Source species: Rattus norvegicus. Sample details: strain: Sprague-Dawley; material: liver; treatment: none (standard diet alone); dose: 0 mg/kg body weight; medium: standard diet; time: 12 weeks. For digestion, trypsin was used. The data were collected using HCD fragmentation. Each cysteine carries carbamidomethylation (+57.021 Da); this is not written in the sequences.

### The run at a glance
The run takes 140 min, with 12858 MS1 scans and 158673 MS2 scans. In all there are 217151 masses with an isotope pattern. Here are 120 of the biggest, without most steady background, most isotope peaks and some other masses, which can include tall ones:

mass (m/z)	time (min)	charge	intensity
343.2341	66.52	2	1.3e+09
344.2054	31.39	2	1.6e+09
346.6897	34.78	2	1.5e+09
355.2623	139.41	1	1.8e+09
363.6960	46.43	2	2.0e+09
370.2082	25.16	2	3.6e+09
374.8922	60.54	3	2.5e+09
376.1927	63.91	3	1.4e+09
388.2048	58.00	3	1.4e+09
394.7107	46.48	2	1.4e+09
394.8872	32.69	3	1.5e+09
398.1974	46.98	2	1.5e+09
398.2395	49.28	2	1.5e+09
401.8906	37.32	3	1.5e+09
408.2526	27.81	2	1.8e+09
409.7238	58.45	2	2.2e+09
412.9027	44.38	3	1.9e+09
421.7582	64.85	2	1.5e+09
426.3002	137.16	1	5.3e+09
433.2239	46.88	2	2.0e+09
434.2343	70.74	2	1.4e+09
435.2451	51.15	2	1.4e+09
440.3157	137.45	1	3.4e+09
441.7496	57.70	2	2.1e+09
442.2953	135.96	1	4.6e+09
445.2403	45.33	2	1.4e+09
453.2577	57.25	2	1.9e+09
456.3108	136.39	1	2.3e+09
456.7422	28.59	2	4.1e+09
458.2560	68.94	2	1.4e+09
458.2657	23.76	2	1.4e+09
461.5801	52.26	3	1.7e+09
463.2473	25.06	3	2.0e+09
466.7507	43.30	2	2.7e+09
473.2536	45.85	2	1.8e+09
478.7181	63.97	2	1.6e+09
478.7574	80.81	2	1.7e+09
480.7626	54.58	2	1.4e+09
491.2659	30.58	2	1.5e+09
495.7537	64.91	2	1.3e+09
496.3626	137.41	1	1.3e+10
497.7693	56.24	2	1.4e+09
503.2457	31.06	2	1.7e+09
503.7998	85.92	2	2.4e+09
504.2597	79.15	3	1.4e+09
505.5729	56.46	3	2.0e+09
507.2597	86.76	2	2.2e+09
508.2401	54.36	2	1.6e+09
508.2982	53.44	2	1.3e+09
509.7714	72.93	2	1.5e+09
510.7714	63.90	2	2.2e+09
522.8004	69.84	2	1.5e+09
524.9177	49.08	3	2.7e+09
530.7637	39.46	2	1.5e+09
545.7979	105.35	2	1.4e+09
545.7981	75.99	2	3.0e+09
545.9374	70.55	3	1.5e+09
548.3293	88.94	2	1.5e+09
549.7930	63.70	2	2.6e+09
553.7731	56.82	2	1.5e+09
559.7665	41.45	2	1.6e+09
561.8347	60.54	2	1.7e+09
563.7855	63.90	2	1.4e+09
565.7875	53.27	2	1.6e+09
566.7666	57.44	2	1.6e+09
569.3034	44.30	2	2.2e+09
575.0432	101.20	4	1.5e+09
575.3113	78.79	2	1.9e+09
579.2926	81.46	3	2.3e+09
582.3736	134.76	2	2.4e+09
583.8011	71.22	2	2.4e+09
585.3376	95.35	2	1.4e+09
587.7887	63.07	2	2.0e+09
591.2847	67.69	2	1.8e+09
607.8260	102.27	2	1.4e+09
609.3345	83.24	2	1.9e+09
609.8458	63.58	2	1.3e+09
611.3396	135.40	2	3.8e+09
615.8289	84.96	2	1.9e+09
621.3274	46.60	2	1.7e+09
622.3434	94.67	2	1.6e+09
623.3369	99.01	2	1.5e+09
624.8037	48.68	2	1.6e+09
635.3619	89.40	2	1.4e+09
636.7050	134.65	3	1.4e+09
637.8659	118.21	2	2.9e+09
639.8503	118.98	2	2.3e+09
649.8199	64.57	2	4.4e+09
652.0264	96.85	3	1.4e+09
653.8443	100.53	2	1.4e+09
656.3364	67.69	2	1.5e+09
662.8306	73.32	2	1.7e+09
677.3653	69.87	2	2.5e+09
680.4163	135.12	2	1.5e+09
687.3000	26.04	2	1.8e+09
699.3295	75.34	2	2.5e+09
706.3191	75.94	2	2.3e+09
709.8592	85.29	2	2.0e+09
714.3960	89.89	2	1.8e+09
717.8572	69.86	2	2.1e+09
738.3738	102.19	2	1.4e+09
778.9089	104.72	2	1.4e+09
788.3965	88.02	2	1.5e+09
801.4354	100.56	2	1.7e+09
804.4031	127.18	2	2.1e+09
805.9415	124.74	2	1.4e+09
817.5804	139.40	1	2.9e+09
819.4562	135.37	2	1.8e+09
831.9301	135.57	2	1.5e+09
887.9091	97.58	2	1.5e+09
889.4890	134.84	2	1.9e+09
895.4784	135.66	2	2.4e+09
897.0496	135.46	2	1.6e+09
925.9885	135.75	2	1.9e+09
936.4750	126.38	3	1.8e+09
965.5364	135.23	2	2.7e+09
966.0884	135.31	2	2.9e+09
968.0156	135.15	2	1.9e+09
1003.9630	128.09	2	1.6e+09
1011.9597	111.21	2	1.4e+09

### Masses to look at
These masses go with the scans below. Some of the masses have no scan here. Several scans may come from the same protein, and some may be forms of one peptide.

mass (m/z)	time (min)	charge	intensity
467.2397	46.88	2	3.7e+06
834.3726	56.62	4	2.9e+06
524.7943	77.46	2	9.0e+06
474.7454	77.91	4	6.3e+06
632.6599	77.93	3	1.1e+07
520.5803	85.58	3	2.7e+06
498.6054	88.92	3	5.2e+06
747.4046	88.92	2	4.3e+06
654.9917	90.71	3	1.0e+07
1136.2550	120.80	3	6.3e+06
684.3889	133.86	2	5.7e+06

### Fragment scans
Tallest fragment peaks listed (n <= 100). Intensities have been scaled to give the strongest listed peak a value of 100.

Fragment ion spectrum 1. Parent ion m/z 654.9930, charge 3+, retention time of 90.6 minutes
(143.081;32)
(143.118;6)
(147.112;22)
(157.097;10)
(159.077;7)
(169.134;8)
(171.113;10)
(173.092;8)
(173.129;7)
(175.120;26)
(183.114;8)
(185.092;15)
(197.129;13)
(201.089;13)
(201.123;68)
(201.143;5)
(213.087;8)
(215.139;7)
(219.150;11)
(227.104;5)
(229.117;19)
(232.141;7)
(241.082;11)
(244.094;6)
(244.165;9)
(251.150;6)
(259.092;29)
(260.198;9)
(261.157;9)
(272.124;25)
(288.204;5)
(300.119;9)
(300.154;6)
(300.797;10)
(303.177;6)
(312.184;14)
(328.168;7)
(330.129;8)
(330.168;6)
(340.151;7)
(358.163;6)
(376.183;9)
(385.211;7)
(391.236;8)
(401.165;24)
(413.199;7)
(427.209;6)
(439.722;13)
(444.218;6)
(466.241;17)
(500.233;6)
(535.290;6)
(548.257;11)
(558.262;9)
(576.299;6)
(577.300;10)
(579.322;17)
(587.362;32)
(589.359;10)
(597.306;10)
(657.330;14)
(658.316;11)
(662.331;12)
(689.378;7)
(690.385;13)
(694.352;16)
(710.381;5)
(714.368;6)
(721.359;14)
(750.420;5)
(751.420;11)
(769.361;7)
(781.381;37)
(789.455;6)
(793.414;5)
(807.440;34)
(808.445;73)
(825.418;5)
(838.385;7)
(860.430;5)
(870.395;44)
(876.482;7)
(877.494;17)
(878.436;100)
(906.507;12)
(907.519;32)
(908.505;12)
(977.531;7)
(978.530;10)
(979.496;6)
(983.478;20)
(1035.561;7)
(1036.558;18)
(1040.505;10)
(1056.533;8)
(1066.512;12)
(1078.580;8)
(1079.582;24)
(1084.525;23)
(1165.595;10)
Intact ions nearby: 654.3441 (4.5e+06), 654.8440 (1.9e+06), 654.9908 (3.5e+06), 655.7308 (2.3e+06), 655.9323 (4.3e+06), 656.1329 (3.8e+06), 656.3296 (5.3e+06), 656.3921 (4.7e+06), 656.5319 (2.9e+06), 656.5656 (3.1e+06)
ID: TGDLRDPDLTPSDIYGAR at M+1
Posterior probability: 99%
Source protein: Protein transport protein Sec16B (Sec16b, Q75N33)
Interpreted peaks: [(175.12, "y1+"), (303.18, "y3+"), (466.24, "y4+"), (579.32, "y5+"), (694.35, "y6+"), (781.38, "y7+"), (878.44, "y8+"), (439.72, "y8++"), (159.08, "b2+"), (658.32, "b6+"), (870.40, "b8+"), (983.48, "b9+"), (1084.53, "b10+"), (860.43, "y8-H2O+"), (1066.51, "b10-H2O+"), (1056.53, "a10+"), (300.12, "PSD internal"), (330.17, "DLT internal"), (401.17, "TPSD internal")]

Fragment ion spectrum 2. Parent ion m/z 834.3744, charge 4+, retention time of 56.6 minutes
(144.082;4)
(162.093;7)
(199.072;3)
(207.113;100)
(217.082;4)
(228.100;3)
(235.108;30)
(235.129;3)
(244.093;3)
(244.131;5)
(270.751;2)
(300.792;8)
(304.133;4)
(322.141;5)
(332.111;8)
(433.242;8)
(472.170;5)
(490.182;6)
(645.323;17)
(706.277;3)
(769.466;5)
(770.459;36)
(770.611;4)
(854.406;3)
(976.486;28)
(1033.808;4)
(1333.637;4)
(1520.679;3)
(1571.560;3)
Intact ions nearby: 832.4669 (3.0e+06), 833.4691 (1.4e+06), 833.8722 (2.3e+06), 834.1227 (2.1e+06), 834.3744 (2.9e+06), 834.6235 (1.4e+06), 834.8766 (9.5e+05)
ID: SFSEDSAISAKEDEEGTSDGADKPPHPDASQK at M+2
Posterior probability: 60%
Next best: something else [40%]
Source protein: Protein transport protein Sec16B (Sec16b, Q75N33), if the peptide is right
Interpreted peaks: [(433.24, "y4+"), (645.32, "y6+"), (976.49, "y9+"), (854.41, "y17++"), (235.11, "b2+"), (322.14, "b3+"), (304.13, "b3-H2O+"), (706.28, "b7-H2O+"), (207.11, "a2+"), (199.07, "SE-H2O internal"), (217.08, "SE internal"), (244.09, "DGA internal"), (244.13, "DK internal"), (332.11, "SED internal")]

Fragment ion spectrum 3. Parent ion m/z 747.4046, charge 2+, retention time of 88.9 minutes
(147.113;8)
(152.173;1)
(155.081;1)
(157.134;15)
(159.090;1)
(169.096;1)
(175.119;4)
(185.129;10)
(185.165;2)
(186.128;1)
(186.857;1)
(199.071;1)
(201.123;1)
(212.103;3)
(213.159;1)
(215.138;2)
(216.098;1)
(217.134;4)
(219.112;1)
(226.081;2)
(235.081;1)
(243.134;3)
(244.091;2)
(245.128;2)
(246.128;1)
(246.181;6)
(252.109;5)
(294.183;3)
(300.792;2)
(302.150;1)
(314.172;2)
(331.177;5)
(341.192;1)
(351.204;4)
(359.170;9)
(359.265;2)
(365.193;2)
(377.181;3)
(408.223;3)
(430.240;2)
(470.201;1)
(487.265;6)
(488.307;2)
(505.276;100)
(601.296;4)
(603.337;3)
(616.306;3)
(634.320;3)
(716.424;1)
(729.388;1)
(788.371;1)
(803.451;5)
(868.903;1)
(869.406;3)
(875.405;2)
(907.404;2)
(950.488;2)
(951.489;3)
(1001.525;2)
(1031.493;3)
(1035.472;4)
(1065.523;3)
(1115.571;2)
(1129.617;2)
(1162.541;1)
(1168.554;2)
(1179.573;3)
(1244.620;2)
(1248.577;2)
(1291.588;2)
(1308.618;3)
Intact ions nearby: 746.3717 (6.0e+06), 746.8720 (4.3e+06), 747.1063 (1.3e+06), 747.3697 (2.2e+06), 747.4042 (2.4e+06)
ID: NHLWGHALFLASK
Posterior probability: 90%
Source protein: Protein transport protein Sec16B (Sec16b, Q75N33)
Interpreted peaks: [(147.11, "y1+"), (1129.62, "y10+"), (252.11, "b2+"), (365.19, "b3+"), (235.08, "b2-NH3+"), (159.09, "Imm-W")]

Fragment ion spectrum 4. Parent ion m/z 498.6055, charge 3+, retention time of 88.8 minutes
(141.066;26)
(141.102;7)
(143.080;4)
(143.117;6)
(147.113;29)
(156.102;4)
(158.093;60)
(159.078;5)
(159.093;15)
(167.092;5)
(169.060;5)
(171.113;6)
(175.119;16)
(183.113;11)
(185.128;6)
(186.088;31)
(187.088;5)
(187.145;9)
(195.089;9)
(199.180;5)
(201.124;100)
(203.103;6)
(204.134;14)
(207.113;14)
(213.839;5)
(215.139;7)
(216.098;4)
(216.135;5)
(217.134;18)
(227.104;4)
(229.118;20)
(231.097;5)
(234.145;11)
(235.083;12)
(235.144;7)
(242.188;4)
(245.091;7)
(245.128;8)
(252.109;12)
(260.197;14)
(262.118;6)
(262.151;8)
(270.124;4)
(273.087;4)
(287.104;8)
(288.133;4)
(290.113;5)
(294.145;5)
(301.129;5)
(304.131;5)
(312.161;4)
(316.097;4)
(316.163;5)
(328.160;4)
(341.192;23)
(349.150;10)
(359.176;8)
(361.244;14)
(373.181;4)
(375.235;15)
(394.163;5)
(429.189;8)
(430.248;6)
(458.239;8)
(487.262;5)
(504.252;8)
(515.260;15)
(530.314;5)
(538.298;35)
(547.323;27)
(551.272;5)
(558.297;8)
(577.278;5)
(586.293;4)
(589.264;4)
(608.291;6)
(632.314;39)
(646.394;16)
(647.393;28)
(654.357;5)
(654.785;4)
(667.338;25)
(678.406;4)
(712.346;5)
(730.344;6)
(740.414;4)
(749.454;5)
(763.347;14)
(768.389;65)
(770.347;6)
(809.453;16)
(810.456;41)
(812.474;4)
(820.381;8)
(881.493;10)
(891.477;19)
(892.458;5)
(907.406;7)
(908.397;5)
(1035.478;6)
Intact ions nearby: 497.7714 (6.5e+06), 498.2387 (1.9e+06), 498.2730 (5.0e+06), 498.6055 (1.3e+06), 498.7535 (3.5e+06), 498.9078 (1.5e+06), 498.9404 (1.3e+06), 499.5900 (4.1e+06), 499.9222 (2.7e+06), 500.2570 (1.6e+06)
ID: NHLWGHALFLASK
Posterior probability: 98%
Source protein: Protein transport protein Sec16B (Sec16b, Q75N33)
Interpreted peaks: [(147.11, "y1+"), (234.15, "y2+"), (749.45, "y7+"), (375.24, "y7++"), (252.11, "b2+"), (551.27, "b4+"), (608.29, "b5+"), (373.18, "b6++"), (216.14, "y2-H2O+"), (201.12, "y4-NH3++"), (547.32, "y5-H2O+"), (235.08, "b2-NH3+"), (159.09, "Imm-W")]
Apparently also in the isolation window: NAYVWTLK (2+), giving b2+ 186.09, y2+ 260.20, b3+ 349.15, y3+ 361.24, y5+ 646.39, y6+ 809.45

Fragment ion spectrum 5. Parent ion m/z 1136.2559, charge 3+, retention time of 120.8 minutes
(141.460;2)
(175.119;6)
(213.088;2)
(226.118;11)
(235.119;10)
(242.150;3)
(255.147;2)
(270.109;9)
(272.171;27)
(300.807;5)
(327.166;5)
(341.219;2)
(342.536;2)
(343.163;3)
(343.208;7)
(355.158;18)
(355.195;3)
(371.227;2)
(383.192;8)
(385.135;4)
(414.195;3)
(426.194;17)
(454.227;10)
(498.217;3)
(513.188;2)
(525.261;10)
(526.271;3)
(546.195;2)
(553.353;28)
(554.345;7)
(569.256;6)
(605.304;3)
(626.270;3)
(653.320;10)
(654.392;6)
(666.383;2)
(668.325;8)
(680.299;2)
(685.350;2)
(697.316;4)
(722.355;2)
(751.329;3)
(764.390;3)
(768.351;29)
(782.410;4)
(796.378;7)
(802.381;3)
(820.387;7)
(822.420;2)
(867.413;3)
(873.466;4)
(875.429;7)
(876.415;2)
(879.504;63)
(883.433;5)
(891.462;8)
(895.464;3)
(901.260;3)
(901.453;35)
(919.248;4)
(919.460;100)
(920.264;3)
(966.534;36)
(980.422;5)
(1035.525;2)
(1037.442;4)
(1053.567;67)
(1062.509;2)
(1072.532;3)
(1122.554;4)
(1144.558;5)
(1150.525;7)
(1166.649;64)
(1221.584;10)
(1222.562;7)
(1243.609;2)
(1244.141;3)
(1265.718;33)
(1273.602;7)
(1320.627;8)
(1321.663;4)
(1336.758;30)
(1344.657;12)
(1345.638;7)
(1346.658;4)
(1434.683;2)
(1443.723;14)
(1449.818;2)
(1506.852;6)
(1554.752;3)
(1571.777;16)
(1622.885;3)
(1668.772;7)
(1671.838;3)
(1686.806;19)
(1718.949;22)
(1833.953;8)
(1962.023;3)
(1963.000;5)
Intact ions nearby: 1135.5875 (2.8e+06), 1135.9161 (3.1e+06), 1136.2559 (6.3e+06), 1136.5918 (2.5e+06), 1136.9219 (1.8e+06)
ID: HPALGENTVPQEAVQDPDGLAVISSPQTPLAPR at M+2
Posterior probability: 99%
Source protein: Protein transport protein Sec16B (Sec16b, Q75N33)
Interpreted peaks: [(175.12, "y1+"), (272.17, "y2+"), (343.21, "y3+"), (553.35, "y5+"), (654.39, "y6+"), (879.50, "y8+"), (966.53, "y9+"), (1053.57, "y10+"), (1166.65, "y11+"), (1265.72, "y12+"), (1336.76, "y13+"), (1449.82, "y14+"), (1506.85, "y15+"), (1718.95, "y17+"), (1833.95, "y18+"), (1962.02, "y19+"), (235.12, "b2+"), (605.30, "b6+"), (820.39, "b8+"), (919.46, "b9+"), (1144.56, "b11+"), (1273.60, "b12+"), (1344.66, "b13+"), (1443.72, "b14+"), (722.36, "b14++"), (1571.78, "b15+"), (1686.81, "b16+"), (255.15, "y2-NH3+"), (802.38, "b8-H2O+"), (901.45, "b9-H2O+"), (1554.75, "b15-NH3+"), (1668.77, "b16-H2O+"), (883.43, "b17-H2O++"), (891.46, "a9+"), (213.09, "DP internal"), (226.12, "PQ internal"), (242.15, "ALG internal"), (270.11, "PDG internal"), (327.17, "PQT internal"), (341.22, "GLAV internal"), (343.16, "VQD internal"), (355.16, "PQE internal"), (371.23, "AVIS internal"), (383.19, "PDGL internal"), (385.14, "DPDG internal"), (414.20, "LGEN internal"), (426.19, "PQEA internal"), (454.23, "VPQE internal"), (653.32, "PQEAVQ internal")]

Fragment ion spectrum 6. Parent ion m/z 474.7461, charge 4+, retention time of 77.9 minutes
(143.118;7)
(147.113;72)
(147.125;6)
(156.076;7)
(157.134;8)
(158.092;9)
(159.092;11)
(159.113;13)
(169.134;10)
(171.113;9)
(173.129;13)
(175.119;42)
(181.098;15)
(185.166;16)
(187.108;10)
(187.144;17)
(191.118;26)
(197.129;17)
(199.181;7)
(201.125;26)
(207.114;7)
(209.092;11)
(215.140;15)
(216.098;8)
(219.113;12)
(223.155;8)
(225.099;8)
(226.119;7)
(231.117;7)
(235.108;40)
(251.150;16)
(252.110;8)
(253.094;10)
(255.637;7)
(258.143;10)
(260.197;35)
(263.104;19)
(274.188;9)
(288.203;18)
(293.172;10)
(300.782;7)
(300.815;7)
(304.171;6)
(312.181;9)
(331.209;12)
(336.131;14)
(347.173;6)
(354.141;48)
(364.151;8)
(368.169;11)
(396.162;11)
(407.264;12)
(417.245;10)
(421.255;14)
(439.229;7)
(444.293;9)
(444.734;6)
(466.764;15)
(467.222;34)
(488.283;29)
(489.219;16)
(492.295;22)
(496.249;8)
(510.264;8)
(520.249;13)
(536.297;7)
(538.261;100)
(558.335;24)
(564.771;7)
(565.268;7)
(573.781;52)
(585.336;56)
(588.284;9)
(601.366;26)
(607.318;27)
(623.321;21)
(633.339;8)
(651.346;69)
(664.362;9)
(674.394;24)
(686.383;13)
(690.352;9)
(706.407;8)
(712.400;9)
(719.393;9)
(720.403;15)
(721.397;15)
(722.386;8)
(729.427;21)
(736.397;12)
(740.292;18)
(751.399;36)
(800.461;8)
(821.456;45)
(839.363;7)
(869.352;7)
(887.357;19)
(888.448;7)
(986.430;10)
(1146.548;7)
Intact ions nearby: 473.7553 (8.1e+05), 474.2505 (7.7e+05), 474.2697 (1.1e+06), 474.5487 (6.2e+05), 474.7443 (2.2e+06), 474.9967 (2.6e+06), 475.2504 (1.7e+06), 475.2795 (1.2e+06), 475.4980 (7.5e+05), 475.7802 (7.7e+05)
ID: TDHLALVGSNHSQEFLK
Posterior probability: 99%
Source protein: Protein transport protein Sec16B (Sec16b, Q75N33)
Interpreted peaks: [(147.11, "y1+"), (260.20, "y2+"), (407.26, "y3+"), (664.36, "y5+"), (751.40, "y6+"), (888.45, "y7+"), (444.73, "y7++"), (1146.55, "y10+"), (573.78, "y10++"), (623.32, "y11++"), (354.14, "b3+"), (467.22, "b4+"), (538.26, "b5+"), (651.35, "b6+"), (565.27, "y10-NH3++"), (336.13, "b3-H2O+"), (520.25, "b5-H2O+"), (633.34, "b6-H2O+"), (496.25, "b10-NH3++"), (564.77, "b11-NH3++"), (439.23, "a4+"), (510.26, "a5+"), (396.16, "GSNH internal")]

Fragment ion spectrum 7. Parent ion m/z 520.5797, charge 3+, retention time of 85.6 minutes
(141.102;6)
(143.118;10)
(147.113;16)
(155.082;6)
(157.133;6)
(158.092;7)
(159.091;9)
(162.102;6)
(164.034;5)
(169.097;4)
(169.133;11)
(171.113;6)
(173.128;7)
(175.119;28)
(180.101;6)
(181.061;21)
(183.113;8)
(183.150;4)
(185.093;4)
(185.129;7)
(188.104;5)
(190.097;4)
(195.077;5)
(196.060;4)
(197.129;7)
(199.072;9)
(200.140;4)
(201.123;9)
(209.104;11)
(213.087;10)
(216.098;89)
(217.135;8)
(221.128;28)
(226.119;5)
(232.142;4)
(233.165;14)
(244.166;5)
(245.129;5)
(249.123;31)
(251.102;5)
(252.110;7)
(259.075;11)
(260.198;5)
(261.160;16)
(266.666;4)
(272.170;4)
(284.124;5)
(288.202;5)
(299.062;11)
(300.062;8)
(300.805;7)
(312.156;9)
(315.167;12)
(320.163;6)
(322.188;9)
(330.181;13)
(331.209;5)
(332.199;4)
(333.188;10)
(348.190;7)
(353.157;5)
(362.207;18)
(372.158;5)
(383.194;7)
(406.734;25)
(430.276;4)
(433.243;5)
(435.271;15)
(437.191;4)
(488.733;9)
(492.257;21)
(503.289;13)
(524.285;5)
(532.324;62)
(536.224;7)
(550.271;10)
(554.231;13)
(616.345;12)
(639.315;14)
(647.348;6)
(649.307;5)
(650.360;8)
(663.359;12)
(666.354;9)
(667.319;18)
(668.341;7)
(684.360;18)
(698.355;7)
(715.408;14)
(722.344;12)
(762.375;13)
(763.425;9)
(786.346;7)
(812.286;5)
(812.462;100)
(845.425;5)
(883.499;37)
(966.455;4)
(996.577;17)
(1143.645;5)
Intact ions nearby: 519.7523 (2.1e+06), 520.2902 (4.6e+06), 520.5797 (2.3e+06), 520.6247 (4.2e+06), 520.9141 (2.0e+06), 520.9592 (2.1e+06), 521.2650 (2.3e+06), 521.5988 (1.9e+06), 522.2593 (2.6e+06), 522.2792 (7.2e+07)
ID: TNHSNIMDDPFIR
Posterior probability: 99%
Source protein: COP9 signalosome complex subunit 2 (Cops2, P61203)
Interpreted peaks: [(175.12, "y1+"), (288.20, "y2+"), (435.27, "y3+"), (532.32, "y4+"), (266.67, "y4++"), (647.35, "y5+"), (762.38, "y6+"), (216.10, "b2+"), (353.16, "b3+"), (554.23, "b5+"), (667.32, "b6+"), (158.09, "y1-NH3+"), (199.07, "b2-NH3+"), (536.22, "b5-H2O+"), (649.31, "b6-H2O+"), (188.10, "a2+"), (315.17, "SNI internal")]
Apparently also in the isolation window: NHQGLLLM(+15.99)DTTFR (3+), giving b2+ 252.11, y2+ 322.19, b4+ 437.19, y4+ 524.29, b5+ 550.27, b6+ 663.36, y6+ 786.35

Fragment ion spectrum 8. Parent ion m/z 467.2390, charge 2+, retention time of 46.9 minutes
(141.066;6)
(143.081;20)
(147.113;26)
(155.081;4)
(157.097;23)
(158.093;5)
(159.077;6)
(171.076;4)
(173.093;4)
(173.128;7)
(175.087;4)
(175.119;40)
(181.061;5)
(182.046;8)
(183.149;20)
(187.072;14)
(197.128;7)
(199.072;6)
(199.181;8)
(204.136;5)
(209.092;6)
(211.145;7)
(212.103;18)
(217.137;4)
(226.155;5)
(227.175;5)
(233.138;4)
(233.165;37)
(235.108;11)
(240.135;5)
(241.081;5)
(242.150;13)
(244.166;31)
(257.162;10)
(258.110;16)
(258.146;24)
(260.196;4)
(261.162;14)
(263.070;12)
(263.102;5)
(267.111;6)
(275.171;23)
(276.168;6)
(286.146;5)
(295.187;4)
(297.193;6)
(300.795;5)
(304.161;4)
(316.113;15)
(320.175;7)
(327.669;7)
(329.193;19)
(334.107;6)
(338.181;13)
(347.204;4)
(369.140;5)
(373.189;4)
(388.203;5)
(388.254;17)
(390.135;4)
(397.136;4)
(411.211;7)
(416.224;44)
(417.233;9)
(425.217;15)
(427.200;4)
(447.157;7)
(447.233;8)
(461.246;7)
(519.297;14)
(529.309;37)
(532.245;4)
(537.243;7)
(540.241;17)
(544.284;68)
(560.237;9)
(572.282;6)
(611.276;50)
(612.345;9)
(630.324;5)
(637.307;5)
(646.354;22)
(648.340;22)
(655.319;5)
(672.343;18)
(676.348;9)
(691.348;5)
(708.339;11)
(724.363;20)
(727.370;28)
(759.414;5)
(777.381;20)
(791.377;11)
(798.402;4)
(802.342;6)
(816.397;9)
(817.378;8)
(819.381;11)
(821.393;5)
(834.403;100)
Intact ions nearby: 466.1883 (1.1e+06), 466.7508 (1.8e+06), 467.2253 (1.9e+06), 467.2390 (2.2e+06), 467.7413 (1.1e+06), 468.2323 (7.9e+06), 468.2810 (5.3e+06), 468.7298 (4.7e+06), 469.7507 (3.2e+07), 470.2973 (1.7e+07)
ID: VGEEMLQK
Posterior probability: 99%
Source protein: Protein transport protein Sec16B (Sec16b, Q75N33)
Interpreted peaks: [(147.11, "y1+"), (275.17, "y2+"), (388.25, "y3+"), (519.30, "y4+"), (648.34, "y5+"), (777.38, "y6+"), (834.40, "y7+"), (157.10, "b2+"), (257.16, "y2-H2O+"), (630.32, "y5-H2O+"), (816.40, "y7-H2O+"), (817.38, "y7-NH3+"), (258.15, "a3+"), (316.11, "GEE internal"), (373.19, "MLQ internal"), (390.14, "EEM internal"), (447.16, "GEEM internal")]
Apparently also in the isolation window: AADM(+15.99)LSGPR (2+), giving b2+ 143.08, y1+ 175.12, b3+ 258.11, y3+ 329.19, y4+ 416.22, y5+ 529.31, y6+ 676.35, y7+ 791.38

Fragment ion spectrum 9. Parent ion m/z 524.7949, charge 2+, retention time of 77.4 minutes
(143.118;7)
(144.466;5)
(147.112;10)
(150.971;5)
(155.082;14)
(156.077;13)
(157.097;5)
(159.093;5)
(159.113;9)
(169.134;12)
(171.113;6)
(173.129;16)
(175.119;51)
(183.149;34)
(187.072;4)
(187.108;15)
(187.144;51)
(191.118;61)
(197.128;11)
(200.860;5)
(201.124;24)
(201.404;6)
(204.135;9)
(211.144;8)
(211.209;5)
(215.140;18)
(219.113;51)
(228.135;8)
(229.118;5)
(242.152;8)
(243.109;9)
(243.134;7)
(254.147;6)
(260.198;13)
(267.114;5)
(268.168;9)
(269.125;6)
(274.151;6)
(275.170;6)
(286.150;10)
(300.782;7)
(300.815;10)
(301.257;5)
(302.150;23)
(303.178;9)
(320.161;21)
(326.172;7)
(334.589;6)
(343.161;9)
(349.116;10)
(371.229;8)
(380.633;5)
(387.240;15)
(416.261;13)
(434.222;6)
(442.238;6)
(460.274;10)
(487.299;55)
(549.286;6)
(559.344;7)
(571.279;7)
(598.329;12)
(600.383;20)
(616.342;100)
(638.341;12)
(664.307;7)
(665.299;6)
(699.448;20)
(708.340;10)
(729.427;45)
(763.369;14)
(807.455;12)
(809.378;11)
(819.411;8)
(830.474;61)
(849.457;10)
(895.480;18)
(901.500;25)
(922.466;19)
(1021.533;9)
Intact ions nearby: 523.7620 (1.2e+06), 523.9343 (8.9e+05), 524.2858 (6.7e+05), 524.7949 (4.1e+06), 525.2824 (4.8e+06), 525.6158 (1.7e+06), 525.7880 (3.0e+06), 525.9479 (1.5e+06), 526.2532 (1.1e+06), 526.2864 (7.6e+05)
ID: FATIEAIQR
Posterior probability: 99%
Source protein: Protein transport protein Sec16B (Sec16b, Q75N33)
Interpreted peaks: [(175.12, "y1+"), (303.18, "y2+"), (416.26, "y3+"), (487.30, "y4+"), (616.34, "y5+"), (729.43, "y6+"), (830.47, "y7+"), (219.11, "b2+"), (320.16, "b3+"), (286.15, "y2-NH3+"), (598.33, "y5-H2O+"), (302.15, "b3-H2O+"), (191.12, "a2+"), (187.14, "TI-CO internal"), (197.13, "TI-H2O internal"), (215.14, "TI internal"), (242.15, "IQ internal"), (243.13, "IE internal")]

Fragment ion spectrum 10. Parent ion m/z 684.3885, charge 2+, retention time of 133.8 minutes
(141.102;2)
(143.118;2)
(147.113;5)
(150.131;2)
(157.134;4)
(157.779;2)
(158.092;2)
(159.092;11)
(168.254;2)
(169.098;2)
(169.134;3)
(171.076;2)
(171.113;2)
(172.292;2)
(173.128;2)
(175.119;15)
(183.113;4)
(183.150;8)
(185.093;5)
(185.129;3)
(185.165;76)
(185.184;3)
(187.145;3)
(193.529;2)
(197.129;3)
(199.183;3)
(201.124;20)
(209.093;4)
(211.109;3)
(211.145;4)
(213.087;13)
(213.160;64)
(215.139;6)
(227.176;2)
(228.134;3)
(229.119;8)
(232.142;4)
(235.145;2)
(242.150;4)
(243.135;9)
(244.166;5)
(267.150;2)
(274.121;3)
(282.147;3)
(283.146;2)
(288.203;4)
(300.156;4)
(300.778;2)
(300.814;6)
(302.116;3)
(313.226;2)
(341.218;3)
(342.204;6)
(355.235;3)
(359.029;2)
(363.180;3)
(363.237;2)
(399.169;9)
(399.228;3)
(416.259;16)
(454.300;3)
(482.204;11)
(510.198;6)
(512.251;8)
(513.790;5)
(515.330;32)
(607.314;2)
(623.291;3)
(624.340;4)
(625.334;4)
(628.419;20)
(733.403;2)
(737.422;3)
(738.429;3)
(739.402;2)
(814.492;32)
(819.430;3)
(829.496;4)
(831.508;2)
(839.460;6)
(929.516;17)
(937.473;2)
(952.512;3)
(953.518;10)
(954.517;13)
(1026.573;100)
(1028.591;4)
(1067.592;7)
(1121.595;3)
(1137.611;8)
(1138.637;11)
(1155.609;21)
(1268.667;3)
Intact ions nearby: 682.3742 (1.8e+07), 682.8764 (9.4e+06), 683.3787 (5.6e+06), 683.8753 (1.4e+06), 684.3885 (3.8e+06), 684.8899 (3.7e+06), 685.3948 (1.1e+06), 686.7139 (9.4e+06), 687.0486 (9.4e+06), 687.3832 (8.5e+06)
ID: VLEPDWLVQLR
Posterior probability: 99%
Source protein: Protein transport protein Sec16B (Sec16b, Q75N33)
Interpreted peaks: [(175.12, "y1+"), (288.20, "y2+"), (416.26, "y3+"), (515.33, "y4+"), (628.42, "y5+"), (814.49, "y6+"), (929.52, "y7+"), (1026.57, "y8+"), (513.79, "y8++"), (1155.61, "y9+"), (213.16, "b2+"), (342.20, "b3+"), (952.51, "b8+"), (158.09, "y1-NH3+"), (1137.61, "y9-H2O+"), (185.17, "a2+"), (185.09, "PD-CO internal"), (213.09, "PD internal"), (215.14, "LE-CO internal"), (228.13, "VQ internal"), (242.15, "QL internal"), (243.14, "LE internal"), (274.12, "DW-CO internal"), (302.12, "DW internal"), (341.22, "LVQ internal"), (399.17, "PDW internal"), (454.30, "LVQL internal"), (512.25, "PDWL internal"), (159.09, "Imm-W")]

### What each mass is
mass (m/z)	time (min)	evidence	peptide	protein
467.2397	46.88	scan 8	VGEEMLQK	Sec16b
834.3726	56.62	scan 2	SFSEDSAISAKEDEEGTSDGADKPPHPDASQK at M+2 (uncertain)	Sec16b, if the peptide is right
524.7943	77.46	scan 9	FATIEAIQR	Sec16b
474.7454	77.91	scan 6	TDHLALVGSNHSQEFLK	Sec16b
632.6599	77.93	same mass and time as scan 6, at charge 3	TDHLALVGSNHSQEFLK	Sec16b
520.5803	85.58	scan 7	TNHSNIMDDPFIR	Cops2
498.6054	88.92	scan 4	NHLWGHALFLASK	Sec16b
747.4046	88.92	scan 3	NHLWGHALFLASK	Sec16b
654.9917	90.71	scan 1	TGDLRDPDLTPSDIYGAR at M+1	Sec16b
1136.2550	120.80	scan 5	HPALGENTVPQEAVQDPDGLAVISSPQTPLAPR at M+2	Sec16b
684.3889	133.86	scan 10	VLEPDWLVQLR	Sec16b

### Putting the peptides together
- Scans 1, 3, 4, 5, 6, 8, 9 and 10: 7 peptides of Protein transport protein Sec16B (Sec16b, Q75N33). These scans cover residues 456-468, 573-598, 687-697, 708-725 and 821-861 of its 1057 residues. Scan 2 may belong here too.